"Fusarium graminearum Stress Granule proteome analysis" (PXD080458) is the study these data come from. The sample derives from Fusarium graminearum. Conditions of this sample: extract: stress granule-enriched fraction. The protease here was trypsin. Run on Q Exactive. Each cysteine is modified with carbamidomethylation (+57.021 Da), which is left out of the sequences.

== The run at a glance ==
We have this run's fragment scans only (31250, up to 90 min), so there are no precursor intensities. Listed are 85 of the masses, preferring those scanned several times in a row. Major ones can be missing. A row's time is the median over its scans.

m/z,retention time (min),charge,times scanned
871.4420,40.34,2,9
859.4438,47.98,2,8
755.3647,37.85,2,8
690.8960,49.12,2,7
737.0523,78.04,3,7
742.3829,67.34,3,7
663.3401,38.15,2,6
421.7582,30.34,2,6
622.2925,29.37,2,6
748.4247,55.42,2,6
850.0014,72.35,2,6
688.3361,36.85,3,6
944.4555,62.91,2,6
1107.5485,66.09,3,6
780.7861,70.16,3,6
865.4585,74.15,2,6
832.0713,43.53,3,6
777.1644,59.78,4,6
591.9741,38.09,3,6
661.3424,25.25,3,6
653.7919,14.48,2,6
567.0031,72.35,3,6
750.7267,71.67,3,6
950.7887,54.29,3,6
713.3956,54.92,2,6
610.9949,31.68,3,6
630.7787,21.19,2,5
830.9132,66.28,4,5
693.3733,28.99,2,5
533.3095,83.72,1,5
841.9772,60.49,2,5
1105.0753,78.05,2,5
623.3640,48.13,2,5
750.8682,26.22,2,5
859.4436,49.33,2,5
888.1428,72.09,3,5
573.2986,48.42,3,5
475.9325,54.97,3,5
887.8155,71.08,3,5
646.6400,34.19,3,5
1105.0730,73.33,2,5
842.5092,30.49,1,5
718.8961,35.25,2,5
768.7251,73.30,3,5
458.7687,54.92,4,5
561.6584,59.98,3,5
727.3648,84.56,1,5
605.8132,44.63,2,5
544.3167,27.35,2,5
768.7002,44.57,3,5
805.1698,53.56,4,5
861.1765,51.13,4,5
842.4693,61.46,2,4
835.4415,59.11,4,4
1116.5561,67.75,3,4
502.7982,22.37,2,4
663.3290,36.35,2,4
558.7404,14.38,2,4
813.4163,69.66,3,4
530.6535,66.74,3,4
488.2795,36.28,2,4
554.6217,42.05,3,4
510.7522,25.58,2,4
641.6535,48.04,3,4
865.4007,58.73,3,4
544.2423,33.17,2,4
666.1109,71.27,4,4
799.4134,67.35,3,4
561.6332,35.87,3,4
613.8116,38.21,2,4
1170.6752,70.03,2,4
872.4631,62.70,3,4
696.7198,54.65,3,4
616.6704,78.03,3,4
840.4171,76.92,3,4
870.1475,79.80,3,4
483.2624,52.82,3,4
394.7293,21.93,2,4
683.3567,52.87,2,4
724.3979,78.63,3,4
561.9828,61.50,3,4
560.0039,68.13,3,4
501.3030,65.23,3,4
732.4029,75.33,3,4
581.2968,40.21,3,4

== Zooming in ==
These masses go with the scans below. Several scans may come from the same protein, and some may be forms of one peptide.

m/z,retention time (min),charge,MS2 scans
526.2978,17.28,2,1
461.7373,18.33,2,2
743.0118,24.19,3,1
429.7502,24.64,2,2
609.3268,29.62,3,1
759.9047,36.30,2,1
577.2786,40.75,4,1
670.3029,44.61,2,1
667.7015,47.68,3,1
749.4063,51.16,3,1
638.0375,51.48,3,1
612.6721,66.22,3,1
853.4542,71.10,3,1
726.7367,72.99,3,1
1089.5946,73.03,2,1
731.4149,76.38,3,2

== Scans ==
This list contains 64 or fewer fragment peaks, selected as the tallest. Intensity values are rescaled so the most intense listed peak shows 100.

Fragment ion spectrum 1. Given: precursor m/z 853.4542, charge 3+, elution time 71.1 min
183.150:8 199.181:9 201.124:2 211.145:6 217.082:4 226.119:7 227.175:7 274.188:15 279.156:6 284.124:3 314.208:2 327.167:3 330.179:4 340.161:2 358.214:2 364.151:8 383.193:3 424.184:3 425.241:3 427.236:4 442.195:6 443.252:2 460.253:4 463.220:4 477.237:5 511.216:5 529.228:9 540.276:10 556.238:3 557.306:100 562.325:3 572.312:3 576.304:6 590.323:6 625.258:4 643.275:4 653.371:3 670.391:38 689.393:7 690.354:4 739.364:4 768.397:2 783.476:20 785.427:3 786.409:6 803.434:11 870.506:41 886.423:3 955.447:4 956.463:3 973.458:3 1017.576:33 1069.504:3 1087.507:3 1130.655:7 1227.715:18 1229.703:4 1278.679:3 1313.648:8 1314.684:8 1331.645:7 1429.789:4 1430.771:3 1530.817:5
Match: ILSEFVNPQTDSPLFSLLPGEVR (prob. 99%)
Source protein: Major facilitator superfamily (MFS) profile domain-containing protein (FUG_LOCUS220772, A0A4E9DJE7, Gibberella zeae)
Interpreted peaks: 557.306 y5 | 870.506 y8 | 670.391 y6 | 1017.576 y9 | 783.476 y7 | 1227.715 y11 | 274.188 y2 | 803.434 b7 | 540.276 y5-NH3 | 199.181 a2 | 529.228 internal-PQTDS | 364.151 internal-SEF | 1313.648 b12-H2O | 183.150 internal-PL-CO | 226.119 internal-PQ | 227.175 b2 | 1331.645 b12 | 689.393 b6 | 1130.655 y10 | 442.195 internal-PQTD | 279.156 y5 2+ | 786.409 b7-NH3 | 211.145 internal-PL | 590.323 b5 | 1530.817 y14 | 477.237 internal-LSEF | 1429.789 y13 | 217.082 internal-SE | 460.253 y4 | 463.220 internal-SEFV | 284.124 internal-PGE | 383.193 internal-PGEV | 327.167 internal-PQT | 562.325 a5 | 653.371 y6-NH3 | 572.312 b5-H2O | 425.241 b4-H2O | 785.427 b7-H2O | 314.208 b3 | 358.214 internal-PLF | 443.252 b4 | 340.161 internal-NPQ | 201.124 internal-LS

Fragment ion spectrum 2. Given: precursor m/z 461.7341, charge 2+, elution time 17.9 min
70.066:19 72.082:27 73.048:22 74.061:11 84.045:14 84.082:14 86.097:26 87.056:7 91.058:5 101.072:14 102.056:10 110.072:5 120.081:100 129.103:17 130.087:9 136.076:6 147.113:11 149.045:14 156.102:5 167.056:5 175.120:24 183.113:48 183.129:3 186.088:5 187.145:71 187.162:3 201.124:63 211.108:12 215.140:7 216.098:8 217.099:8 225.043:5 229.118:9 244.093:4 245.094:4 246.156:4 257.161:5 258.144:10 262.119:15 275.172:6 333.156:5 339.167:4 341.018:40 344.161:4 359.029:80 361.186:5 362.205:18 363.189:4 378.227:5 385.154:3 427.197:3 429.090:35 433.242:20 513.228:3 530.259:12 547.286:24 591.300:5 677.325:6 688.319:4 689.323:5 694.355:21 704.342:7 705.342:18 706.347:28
Match: EVFNASQK (prob. 99%)
Source protein: Major facilitator superfamily (MFS) profile domain-containing protein (FUG_LOCUS220772, A0A4E9DJE7, Gibberella zeae)
Interpreted peaks: 120.081 Imm-F | 201.124 a2 | 72.082 Imm-V | 547.286 y5 | 694.355 y6 | 433.242 y4 | 362.205 y3 | 129.103 y1-H2O | 84.045 Imm-E-H2O | 101.072 Imm-Q | 84.082 Imm-K-NH3 | 211.108 b2-H2O | 530.259 y5-NH3 | 147.113 y1 | 258.144 y2-NH3 | 102.056 a1 | 130.087 y1-NH3 | 229.118 b2 | 87.056 Imm-N | 677.325 y6-NH3 | 275.172 y2 | 361.186 internal-VFN | 257.161 y2-H2O | 333.156 internal-FNA | 339.167 y6-NH3 2+

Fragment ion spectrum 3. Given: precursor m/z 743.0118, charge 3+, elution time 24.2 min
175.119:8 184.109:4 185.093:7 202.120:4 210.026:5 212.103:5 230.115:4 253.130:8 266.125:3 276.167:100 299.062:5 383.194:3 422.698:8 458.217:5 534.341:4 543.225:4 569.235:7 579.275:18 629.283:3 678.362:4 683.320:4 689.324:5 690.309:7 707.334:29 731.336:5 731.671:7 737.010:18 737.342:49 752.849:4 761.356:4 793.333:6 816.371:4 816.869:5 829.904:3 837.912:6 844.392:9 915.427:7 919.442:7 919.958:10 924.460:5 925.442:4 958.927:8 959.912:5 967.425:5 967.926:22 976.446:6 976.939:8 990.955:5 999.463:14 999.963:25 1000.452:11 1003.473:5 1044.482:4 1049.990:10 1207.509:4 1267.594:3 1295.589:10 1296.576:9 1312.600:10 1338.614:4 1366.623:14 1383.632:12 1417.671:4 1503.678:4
Match: QTCYTRPLYEAHQSTDTR (prob. 99%)
Source protein: Major facilitator superfamily (MFS) profile domain-containing protein (FUG_LOCUS220772, A0A4E9DJE7, Gibberella zeae)
Interpreted peaks: 276.167 y2 | 737.342 precursor-NH3 3+ | 707.334 y6 | 999.963 y16 2+ 13C | 967.926 b16-NH3 2+ | 737.010 precursor-H2O 3+ | 579.275 y5 | 1366.623 b11-NH3 | 999.463 y16 2+ | 1383.632 b11 | 1049.990 y17 2+ | 1295.589 b10-NH3 | 1312.600 b10 | 844.392 y7 | 175.119 y1 | 976.939 b16 2+ 13C | 422.698 y7 2+ | 690.309 y6-NH3 | 919.442 y15 2+ | 915.427 y8 | 976.446 b16 2+ | 837.912 y14 2+ | 793.333 b6-NH3 | 212.103 b2-H2O | 967.425 b16-H2O 2+ | 1003.473 b8-NH3 | 990.955 y16-NH3 2+ | 689.324 y6-H2O | 816.869 b13-NH3 2+ 13C | 458.217 y8 2+ | 816.371 b13-NH3 2+ | 202.120 a2 | 1044.482 y9 | 683.320 b11-H2O 2+ | 230.115 b2 | 1417.671 y12 | 1503.678 b12-NH3 | 266.125 internal-HQ

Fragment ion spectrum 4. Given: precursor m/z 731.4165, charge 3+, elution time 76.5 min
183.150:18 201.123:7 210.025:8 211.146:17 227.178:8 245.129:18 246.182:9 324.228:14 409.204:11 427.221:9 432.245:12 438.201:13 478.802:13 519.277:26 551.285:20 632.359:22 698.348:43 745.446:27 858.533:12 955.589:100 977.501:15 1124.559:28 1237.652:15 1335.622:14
Match: FPPNELPLSELPLLISGEVK (prob. 90%)
Source protein: Uncharacterized protein (FUG_LOCUS306173, A0A2H3GN09, Gibberella zeae)
Interpreted peaks: 955.589 y9 | 698.348 b6 | 1124.559 b10 | 745.446 y7 | 519.277 y5 | 632.359 y6 | 551.285 internal-PPNEL | 183.150 internal-LP-CO | 245.129 b2 | 211.146 internal-LP | 977.501 b9-H2O | 1237.652 b11 | 324.228 internal-LPL | 438.201 internal-PPNE | 858.533 y8 | 432.245 y4 | 246.182 y2 | 427.221 internal-PLSE | 227.178 internal-LL | 201.123 internal-LS

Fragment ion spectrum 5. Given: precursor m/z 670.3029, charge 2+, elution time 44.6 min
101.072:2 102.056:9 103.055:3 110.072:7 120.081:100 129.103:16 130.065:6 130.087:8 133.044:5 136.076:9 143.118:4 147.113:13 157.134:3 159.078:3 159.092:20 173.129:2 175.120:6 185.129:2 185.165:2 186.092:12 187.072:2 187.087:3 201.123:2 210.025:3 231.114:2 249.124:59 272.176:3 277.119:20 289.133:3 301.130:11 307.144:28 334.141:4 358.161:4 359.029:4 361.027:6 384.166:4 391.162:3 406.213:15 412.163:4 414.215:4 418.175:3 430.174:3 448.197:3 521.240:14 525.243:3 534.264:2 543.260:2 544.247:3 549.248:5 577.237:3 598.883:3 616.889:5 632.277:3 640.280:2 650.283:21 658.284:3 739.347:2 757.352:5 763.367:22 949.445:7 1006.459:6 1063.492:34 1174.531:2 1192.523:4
Match: FEGGWIEDVCK (prob. 99%)
Source protein: Major facilitator superfamily (MFS) profile domain-containing protein (FUG_LOCUS220772, A0A4E9DJE7, Gibberella zeae)
Interpreted peaks: 120.081 Imm-F | 249.124 a2 | 1063.492 y9 | 307.144 y2 | 763.367 y6 | 650.283 y5 | 277.119 b2 | 159.092 Imm-W | 129.103 y1-H2O | 406.213 y3 | 521.240 y4 | 147.113 y1 | 301.130 internal-GGW | 102.056 Imm-E | 130.087 y1-NH3 | 949.445 y7 | 1006.459 y8 | 549.248 a5 | 133.044 Imm-C(cam) | 358.161 internal-IED | 414.215 internal-GGWI | 334.141 b3 | 1192.523 y10 | 430.174 internal-EGGW | 632.277 y5-H2O | 391.162 b4 | 159.078 internal-EG-CO | 577.237 b5 | 289.133 y2-H2O | 187.072 internal-EG | 1174.531 y10-H2O

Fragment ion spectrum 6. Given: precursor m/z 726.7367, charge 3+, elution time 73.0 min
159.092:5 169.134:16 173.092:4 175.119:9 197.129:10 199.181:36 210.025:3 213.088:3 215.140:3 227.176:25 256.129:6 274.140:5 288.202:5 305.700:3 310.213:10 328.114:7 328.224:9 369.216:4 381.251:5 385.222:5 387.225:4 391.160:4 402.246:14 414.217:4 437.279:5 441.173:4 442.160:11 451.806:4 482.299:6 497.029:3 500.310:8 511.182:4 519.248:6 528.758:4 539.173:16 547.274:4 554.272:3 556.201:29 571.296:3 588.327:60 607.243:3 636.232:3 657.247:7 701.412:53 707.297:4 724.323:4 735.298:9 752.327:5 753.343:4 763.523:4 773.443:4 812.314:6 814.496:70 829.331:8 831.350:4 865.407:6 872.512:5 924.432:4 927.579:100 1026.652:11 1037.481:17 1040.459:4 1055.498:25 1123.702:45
Match: LLTATPDDNNPVILLWNLR (prob. 99%)
Source protein: Protein transport protein SEC31 (FUG_LOCUS356255, A0A2H3G5T3, Gibberella zeae)
Interpreted peaks: 927.579 y7 | 814.496 y6 | 588.327 y4 | 701.412 y5 | 1123.702 y9 | 199.181 a2 | 556.201 internal-PDDNN | 227.176 b2 | 1055.498 b10 | 169.134 internal-PV-CO | 402.246 y3 | 442.160 internal-PDDN | 1026.652 y8 | 310.213 b3-H2O | 197.129 internal-PV | 328.224 b3 | 175.119 y1 | 500.310 b5 | 328.114 internal-PDD | 482.299 b5-H2O | 256.129 internal-TAT-H2O | 381.251 b4-H2O | 274.140 internal-TAT | 385.222 y3-NH3 | 159.092 Imm-W | 288.202 y2 | 924.432 b9-NH3 | 441.173 internal-DNNP | 414.217 internal-LWN | 173.092 internal-TA | 387.225 internal-LTAT | 215.140 internal-LT | 213.088 internal-PD | 571.296 y4-NH3

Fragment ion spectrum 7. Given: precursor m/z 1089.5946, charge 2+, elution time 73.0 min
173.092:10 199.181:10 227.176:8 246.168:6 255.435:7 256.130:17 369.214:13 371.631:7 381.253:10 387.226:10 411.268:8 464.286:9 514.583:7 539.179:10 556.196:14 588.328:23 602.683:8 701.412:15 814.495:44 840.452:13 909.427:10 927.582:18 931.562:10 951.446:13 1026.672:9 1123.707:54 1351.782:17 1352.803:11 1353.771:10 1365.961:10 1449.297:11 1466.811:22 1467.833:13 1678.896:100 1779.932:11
Same neutral mass as scan 6, in a different charge state and at about the same time. The peaks in common include scan 6's b2, y4, y5, y6, y7 and y9.
Match: LLTATPDDNNPVILLWNLR (prob. 99%)
Source protein: Protein transport protein SEC31 (FUG_LOCUS356255, A0A2H3G5T3, Gibberella zeae)
Interpreted peaks: 1678.896 y14 | 1123.707 y9 | 814.495 y6 | 588.328 y4 | 1466.811 y12 | 927.582 y7 | 1351.782 y11 | 701.412 y5 | 1779.932 y15 | 199.181 a2 | 387.226 internal-LTAT | 173.092 internal-TA | 381.253 b4-H2O | 227.176 b2

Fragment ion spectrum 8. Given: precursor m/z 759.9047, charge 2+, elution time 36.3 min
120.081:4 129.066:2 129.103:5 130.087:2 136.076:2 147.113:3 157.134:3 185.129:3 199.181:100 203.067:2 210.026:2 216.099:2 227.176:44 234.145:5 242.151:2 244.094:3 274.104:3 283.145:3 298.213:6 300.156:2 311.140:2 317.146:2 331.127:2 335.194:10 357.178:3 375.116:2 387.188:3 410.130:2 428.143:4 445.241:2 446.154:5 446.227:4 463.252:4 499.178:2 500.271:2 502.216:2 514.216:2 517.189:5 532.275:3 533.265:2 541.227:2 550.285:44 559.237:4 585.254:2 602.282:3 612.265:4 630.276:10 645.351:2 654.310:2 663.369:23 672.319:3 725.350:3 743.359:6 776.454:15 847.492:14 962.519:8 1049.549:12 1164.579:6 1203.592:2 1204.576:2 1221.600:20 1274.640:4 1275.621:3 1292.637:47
Match: LIAGDSDALISQTSK (prob. 99%)
Source protein: Protein transport protein SEC31 (FUG_LOCUS356255, A0A2H3G5T3, Gibberella zeae)
Interpreted peaks: 199.181 a2 | 1292.637 y13 | 227.176 b2 | 550.285 y5 | 663.369 y6 | 1221.600 y12 | 776.454 y7 | 847.492 y8 | 1049.549 y10 | 335.194 y3 | 962.519 y9 | 743.359 b8 | 298.213 b3 | 1164.579 y11 | 234.145 y2 | 129.103 y1-H2O | 463.252 y4 | 446.227 y4-NH3 | 244.094 internal-AGD | 274.104 internal-SDA | 185.129 internal-IA | 357.178 internal-IAGD | 147.113 y1 | 387.188 internal-SDAL | 725.350 b8-H2O | 532.275 y5-H2O | 157.134 internal-IA-CO | 672.319 b7 | 1275.621 y13-NH3 | 445.241 y4-H2O | 331.127 internal-AGDS | 242.151 internal-IAG | 1203.592 y12-H2O | 300.156 internal-DAL | 216.099 internal-SQ | 129.066 internal-AG | 130.087 y1-NH3 | 203.067 internal-DS | 317.146 internal-SQT | 654.310 b7-H2O | 1204.576 y12-NH3 | 375.116 internal-GDSD

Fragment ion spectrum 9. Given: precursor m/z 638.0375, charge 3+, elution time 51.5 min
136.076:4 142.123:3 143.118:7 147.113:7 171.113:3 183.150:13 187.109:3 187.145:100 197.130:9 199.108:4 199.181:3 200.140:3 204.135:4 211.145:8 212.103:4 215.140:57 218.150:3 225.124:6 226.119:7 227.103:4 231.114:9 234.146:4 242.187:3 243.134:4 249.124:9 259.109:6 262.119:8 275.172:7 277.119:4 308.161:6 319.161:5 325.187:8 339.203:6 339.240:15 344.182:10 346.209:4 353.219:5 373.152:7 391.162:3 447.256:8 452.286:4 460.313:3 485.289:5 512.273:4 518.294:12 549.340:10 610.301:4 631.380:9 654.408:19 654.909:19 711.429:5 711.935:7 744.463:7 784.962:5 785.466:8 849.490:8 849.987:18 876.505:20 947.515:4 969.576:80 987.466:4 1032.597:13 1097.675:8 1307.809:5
Match: TLEFNPLKPQILATAGAK (prob. 99%)
Source protein: Protein transport protein SEC31 (FUG_LOCUS356255, A0A2H3G5T3, Gibberella zeae)
Interpreted peaks: 187.145 a2 | 969.576 y10 | 215.140 b2 | 654.909 y13 2+ 13C | 654.408 y13 2+ | 339.240 internal-PLK | 183.150 internal-PL-CO | 518.294 y6 | 344.182 b3 | 549.340 y11 2+ | 631.380 y7 | 249.124 internal-EF-CO | 197.130 b2-H2O | 785.466 y15 2+ 13C | 211.145 internal-PL | 325.187 internal-NPL | 262.119 internal-FN | 1097.675 y11 | 447.256 y5 | 849.490 y16 2+ | 711.935 y14 2+ 13C | 373.152 internal-EFN-H2O | 744.463 y8 | 275.172 y3 | 226.119 internal-PQ | 147.113 y1 | 339.203 internal-PQI | 259.109 internal-EF-H2O | 225.124 internal-LE-H2O | 711.429 y14 2+ | 485.289 y10 2+ | 784.962 y15 2+ | 1307.809 y13 | 277.119 internal-EF | 243.134 internal-LE | 212.103 internal-NP | 346.209 y4 | 452.286 internal-PQIL | 242.187 internal-LK | 391.162 internal-EFN | 218.150 y2 | 200.140 y2-H2O

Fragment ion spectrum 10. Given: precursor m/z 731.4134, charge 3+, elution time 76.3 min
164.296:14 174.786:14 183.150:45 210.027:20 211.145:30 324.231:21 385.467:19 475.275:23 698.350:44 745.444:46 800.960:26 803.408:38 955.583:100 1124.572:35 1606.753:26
The same precursor as scan 4 and at about the same time. Recurring here: scan 4's b6, b10, y7 and y9.
Match: FPPNELPLSELPLLISGEVK (prob. 60%); else other (prob. 40%)
Source protein: Uncharacterized protein (FUG_LOCUS306173, A0A2H3GN09, Gibberella zeae), if the peptide is right
Interpreted peaks: 955.583 y9 | 745.444 y7 | 183.150 internal-LP-CO | 698.350 b6 | 1124.572 b10 | 211.145 internal-LP | 324.231 internal-LPL

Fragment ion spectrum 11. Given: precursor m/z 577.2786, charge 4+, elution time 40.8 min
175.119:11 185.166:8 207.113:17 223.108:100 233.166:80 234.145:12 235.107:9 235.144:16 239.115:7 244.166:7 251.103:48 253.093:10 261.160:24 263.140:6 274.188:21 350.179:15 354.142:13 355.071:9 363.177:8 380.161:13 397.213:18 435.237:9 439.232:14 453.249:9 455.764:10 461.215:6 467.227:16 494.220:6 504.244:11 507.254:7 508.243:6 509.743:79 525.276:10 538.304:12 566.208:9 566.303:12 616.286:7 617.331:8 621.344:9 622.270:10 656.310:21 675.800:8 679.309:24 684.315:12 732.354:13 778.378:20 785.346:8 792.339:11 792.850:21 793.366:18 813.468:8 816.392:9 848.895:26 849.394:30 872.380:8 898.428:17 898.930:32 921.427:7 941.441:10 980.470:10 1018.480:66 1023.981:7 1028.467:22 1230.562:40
Match: IFSYVLTDHPDPGAHMQYSK (prob. 99%)
Source protein: Major facilitator superfamily (MFS) profile domain-containing protein (FUG_LOCUS220772, A0A4E9DJE7, Gibberella zeae)
Interpreted peaks: 223.108 internal-SY-CO | 233.166 a2 | 509.743 y9 2+ | 1018.480 y9 | 251.103 internal-SY | 1230.562 y11 | 898.930 y16 2+ 13C | 849.394 y15 2+ 13C | 848.895 y15 2+ | 261.160 b2 | 1028.467 b18-NH3 2+ | 656.310 y5 | 793.366 y6 | 397.213 y3 | 898.428 y16 2+ | 207.113 internal-FS-CO | 467.227 internal-LTDH | 354.142 internal-TDH | 684.315 y12 2+ | 234.145 y2 | 253.093 internal-DH | 235.107 internal-FS | 363.177 internal-PGAH | 675.800 y12-NH3 2+ | 921.427 y8 | 507.254 y4-H2O | 508.243 y4-NH3 | 263.140 y4 2+ | 461.215 y8 2+ | 494.220 internal-PGAHM
Probably co-isolated: THTIPALDM(+15.99)DLDDVR [z=3] - 175.119 y1 | 239.115 b2 | 274.188 y2 | 453.249 b4 | 504.244 y4 | 617.331 y5 | 732.354 y6

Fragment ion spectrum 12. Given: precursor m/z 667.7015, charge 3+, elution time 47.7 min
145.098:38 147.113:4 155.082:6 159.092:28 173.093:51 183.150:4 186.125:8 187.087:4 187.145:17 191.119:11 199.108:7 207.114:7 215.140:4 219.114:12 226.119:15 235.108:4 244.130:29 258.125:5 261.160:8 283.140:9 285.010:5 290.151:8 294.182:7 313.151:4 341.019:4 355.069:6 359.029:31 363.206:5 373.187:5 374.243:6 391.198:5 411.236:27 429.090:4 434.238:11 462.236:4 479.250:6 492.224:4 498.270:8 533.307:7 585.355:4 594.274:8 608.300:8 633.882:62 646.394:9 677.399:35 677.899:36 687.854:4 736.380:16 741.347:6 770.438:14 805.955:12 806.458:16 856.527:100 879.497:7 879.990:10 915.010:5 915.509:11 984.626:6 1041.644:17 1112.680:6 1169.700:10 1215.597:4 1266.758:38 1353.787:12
Match: TAAFAWSPGAGKPILVTGTR (prob. 99%)
Source protein: Protein transport protein SEC31 (FUG_LOCUS356255, A0A2H3G5T3, Gibberella zeae)
Interpreted peaks: 856.527 y8 | 633.882 y13 2+ | 173.093 b2 | 1266.758 y13 | 145.098 a2 | 677.899 y14 2+ 13C | 677.399 y14 2+ | 244.130 b3 | 159.092 Imm-W | 411.236 internal-PGAGK | 1041.644 y10 | 806.458 y16 2+ 13C | 226.119 b3-H2O | 770.438 y15 2+ | 219.114 internal-AF | 805.955 y16 2+ | 1353.787 y14 | 915.509 y18 2+ 13C | 191.119 internal-AF-CO | 434.238 y4 | 1169.700 y12 | 646.394 y6 | 283.140 internal-PGAG | 186.125 internal-GK | 290.151 internal-AAF | 879.497 y17 2+ | 533.307 y5 | 155.082 b2-H2O | 984.626 y9 | 1112.680 y11 | 915.010 y18 2+ | 258.125 internal-AW | 373.187 b4-H2O | 363.206 a4 | 391.198 b4 | 585.355 y12 2+ | 313.151 internal-SPGA | 462.236 b5 | 492.224 internal-FAWS

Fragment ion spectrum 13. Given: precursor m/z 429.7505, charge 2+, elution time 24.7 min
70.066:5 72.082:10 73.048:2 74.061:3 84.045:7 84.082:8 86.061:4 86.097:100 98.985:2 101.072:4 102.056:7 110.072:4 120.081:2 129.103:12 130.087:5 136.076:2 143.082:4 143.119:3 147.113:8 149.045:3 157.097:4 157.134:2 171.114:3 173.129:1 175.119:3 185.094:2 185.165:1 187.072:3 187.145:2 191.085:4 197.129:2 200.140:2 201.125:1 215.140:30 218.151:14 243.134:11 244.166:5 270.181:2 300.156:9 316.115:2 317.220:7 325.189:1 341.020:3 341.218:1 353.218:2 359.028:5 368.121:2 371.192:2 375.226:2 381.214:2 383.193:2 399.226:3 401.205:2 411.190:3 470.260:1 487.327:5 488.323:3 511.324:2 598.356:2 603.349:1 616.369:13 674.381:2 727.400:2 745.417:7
Match: LEEGLVAK (prob. 99%)
Source protein: Major facilitator superfamily (MFS) profile domain-containing protein (FUG_LOCUS220772, A0A4E9DJE7, Gibberella zeae)
Interpreted peaks: 86.097 Imm-L/I | 215.140 a2 | 218.151 y2 | 616.369 y6 | 129.103 y1-H2O | 243.134 b2 | 72.082 Imm-V | 300.156 internal-EGL | 147.113 y1 | 84.082 Imm-K-NH3 | 102.056 Imm-E | 317.220 y3 | 745.417 y7 | 84.045 Imm-E-H2O | 487.327 y5 | 244.166 y5 2+ | 130.087 y1-NH3 | 411.190 b4-H2O | 171.114 internal-GL | 187.072 internal-EG | 143.119 internal-GL-CO | 399.226 internal-EGLV | 200.140 y2-H2O | 598.356 y6-H2O | 727.400 y7-H2O | 270.181 internal-GLV | 316.115 internal-EEG | 201.125 y2-NH3 | 341.218 internal-GLVA

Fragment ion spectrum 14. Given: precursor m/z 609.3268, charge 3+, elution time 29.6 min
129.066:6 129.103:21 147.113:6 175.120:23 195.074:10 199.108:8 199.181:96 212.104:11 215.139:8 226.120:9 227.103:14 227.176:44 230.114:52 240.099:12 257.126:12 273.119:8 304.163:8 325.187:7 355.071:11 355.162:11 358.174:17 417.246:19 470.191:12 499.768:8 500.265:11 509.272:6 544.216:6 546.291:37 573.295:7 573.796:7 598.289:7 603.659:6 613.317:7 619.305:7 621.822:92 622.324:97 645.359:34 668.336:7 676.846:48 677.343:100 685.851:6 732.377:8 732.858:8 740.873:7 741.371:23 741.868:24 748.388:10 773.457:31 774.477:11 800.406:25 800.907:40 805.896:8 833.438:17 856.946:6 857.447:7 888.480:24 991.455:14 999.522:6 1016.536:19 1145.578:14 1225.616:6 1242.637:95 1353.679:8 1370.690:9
Match: LLTQQPEQDKVEIER (prob. 99%)
Source protein: Major facilitator superfamily (MFS) profile domain-containing protein (FUG_LOCUS220772, A0A4E9DJE7, Gibberella zeae)
Interpreted peaks: 677.343 y11-NH3 2+ | 622.324 y10 2+ 13C | 199.181 a2 | 1242.637 y10 | 621.822 y10 2+ | 230.114 internal-TQ | 676.846 y11-H2O 2+ | 227.176 b2 | 800.907 y13 2+ 13C | 546.291 y4 | 645.359 y5 | 773.457 y6 | 800.406 y13 2+ | 741.868 y12-NH3 2+ 13C | 888.480 y7 | 175.120 y1 | 741.371 y12-NH3 2+ | 417.246 y3 | 1016.536 y8 | 358.174 internal-TQQ | 1145.578 y9 | 227.103 internal-PE | 257.126 internal-QQ | 470.191 internal-PEQD | 355.162 internal-QPE | 212.104 internal-TQ-H2O | 500.265 y8-NH3 2+ | 1370.690 y11 | 226.120 internal-QP | 1353.679 y11-NH3 | 499.768 y8-H2O 2+ | 199.108 internal-PE-CO | 304.163 y2 | 215.139 internal-LT | 857.447 y14 2+ 13C | 740.873 y12-H2O 2+ | 598.289 internal-PEQDK | 573.796 y9 2+ 13C | 573.295 y9 2+ | 603.659 precursor-NH3 3+ | 999.522 y8-NH3 | 856.946 y14 2+ | 685.851 y11 2+ | 1225.616 y10-NH3

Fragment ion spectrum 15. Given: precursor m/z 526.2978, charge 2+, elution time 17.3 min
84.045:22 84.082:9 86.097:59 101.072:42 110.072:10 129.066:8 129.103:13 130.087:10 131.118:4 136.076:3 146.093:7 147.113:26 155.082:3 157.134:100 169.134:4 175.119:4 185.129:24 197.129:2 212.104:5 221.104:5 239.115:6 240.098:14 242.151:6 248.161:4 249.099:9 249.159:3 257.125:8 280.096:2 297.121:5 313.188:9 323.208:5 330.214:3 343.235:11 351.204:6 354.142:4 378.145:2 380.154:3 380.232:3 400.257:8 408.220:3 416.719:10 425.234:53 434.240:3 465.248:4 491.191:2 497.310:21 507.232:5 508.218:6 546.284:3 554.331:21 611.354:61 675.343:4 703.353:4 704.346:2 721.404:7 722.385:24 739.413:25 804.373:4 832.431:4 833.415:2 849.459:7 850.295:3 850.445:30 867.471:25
Match: AIQQGGPGPVK (prob. 99%)
Source protein: Uncharacterized protein (FUG_LOCUS306173, A0A2H3GN09, Gibberella zeae)
Interpreted peaks: 157.134 a2 | 611.354 y7 | 86.097 Imm-L/I | 101.072 Imm-Q | 850.445 y9-NH3 | 147.113 y1 | 739.413 y8 | 867.471 y9 | 722.385 y8-NH3 | 185.129 b2 | 84.045 Imm-Q-NH3 | 497.310 y5 | 554.331 y6 | 129.103 y1-H2O | 343.235 y3 | 130.087 y1-NH3 | 313.188 b3 | 84.082 Imm-K-NH3 | 257.125 internal-QQ | 400.257 y4 | 351.204 internal-PGPV | 242.151 internal-IQ | 212.104 internal-GGP | 169.134 internal-PV-CO | 155.082 internal-GP | 249.159 y5 2+ | 434.240 y9 2+ | 197.129 internal-PV

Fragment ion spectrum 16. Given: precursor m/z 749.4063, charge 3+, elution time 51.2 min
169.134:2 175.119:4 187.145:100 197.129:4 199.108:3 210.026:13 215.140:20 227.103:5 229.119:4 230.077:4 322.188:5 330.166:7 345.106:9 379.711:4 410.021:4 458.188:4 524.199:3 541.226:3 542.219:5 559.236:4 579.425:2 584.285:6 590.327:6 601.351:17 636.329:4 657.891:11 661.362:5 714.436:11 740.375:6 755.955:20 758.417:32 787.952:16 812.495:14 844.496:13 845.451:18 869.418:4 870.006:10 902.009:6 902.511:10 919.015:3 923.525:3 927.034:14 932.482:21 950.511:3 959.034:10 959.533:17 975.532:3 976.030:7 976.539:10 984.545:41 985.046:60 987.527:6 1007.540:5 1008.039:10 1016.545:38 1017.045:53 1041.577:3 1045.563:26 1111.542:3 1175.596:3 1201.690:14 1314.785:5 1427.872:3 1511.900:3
Match: not identified

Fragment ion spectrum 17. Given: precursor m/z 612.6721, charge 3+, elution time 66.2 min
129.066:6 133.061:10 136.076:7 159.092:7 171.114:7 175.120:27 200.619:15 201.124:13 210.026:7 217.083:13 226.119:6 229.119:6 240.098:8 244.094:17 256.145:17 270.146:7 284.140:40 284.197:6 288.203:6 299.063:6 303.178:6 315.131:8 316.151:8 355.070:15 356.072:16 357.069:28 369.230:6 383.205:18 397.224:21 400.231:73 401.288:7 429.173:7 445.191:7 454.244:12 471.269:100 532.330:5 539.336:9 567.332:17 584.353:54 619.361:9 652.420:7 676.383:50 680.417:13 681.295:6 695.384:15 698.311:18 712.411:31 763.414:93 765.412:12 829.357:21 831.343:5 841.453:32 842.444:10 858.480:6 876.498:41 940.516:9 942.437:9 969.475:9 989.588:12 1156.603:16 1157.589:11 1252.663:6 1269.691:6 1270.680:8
Match: LGLPWISEVEQIAPQR (prob. 99%)
Source protein: Methylthioribulose-1-phosphate dehydratase (MDE1, A0A2H3G270, Gibberella zeae)
Interpreted peaks: 471.269 y4 | 400.231 y3 | 584.353 y5 | 284.140 internal-PW | 841.453 y7 | 712.411 y6 | 175.120 y1 | 397.224 internal-LPW | 383.205 y3-NH3 | 256.145 internal-PW-CO | 567.332 b5 | 1156.603 y10 | 695.384 y6-NH3 | 200.619 y3 2+ | 201.124 internal-IS | 217.083 internal-SE | 680.417 b6 | 454.244 y4-NH3 | 539.336 a5 | 940.516 y8 | 316.151 internal-SEV | 171.114 b2 | 159.092 Imm-W | 445.191 internal-SEVE | 652.420 a6 | 303.178 y2 | 229.119 internal-EV | 1252.663 b11 | 284.197 b3 | 1269.691 y11 | 226.119 internal-PQ

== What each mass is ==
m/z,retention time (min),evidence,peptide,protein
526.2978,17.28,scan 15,AIQQGGPGPVK,Uncharacterized protein (A0A2H3GN09)
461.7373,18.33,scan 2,EVFNASQK,Major facilitator superfamily (MFS) profile domain-containing protein (A0A4E9DJE7)
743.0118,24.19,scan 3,QTCYTRPLYEAHQSTDTR,Major facilitator superfamily (MFS) profile domain-containing protein (A0A4E9DJE7)
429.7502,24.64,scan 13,LEEGLVAK,Major facilitator superfamily (MFS) profile domain-containing protein (A0A4E9DJE7)
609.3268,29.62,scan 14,LLTQQPEQDKVEIER,Major facilitator superfamily (MFS) profile domain-containing protein (A0A4E9DJE7)
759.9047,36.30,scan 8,LIAGDSDALISQTSK,Protein transport protein SEC31 (A0A2H3G5T3)
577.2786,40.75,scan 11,IFSYVLTDHPDPGAHMQYSK,Major facilitator superfamily (MFS) profile domain-containing protein (A0A4E9DJE7)
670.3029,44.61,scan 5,FEGGWIEDVCK,Major facilitator superfamily (MFS) profile domain-containing protein (A0A4E9DJE7)
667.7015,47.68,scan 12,TAAFAWSPGAGKPILVTGTR,Protein transport protein SEC31 (A0A2H3G5T3)
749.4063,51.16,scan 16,unknown,-
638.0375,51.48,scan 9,TLEFNPLKPQILATAGAK,Protein transport protein SEC31 (A0A2H3G5T3)
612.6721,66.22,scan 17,LGLPWISEVEQIAPQR,MDE1
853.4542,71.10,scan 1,ILSEFVNPQTDSPLFSLLPGEVR,Major facilitator superfamily (MFS) profile domain-containing protein (A0A4E9DJE7)
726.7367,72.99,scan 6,LLTATPDDNNPVILLWNLR,Protein transport protein SEC31 (A0A2H3G5T3)
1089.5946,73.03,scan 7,LLTATPDDNNPVILLWNLR,Protein transport protein SEC31 (A0A2H3G5T3)
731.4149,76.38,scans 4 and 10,FPPNELPLSELPLLISGEVK,Uncharacterized protein (A0A2H3GN09)

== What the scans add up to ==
- Scans 1, 2, 3, 5, 11, 13 and 14: 7 peptides of Major facilitator superfamily (MFS) profile domain-containing protein (FUG_LOCUS220772, A0A4E9DJE7, Gibberella zeae). These scans cover residues 520-542, 545-582, 632-646, 656-663, 696-706 and 808-815 of its 1342 residues.
- Scans 4 and 15: 2 peptides of Uncharacterized protein (FUG_LOCUS306173, A0A2H3GN09, Gibberella zeae). These scans cover residues 114-124 and 127-146 of its 682 residues. Scan 10 may belong here too.
- Scans 6, 7, 8, 9 and 12: 4 peptides of Protein transport protein SEC31 (FUG_LOCUS356255, A0A2H3G5T3, Gibberella zeae). These scans cover residues 10-29, 105-119, 126-143 and 226-244 of its 1294 residues.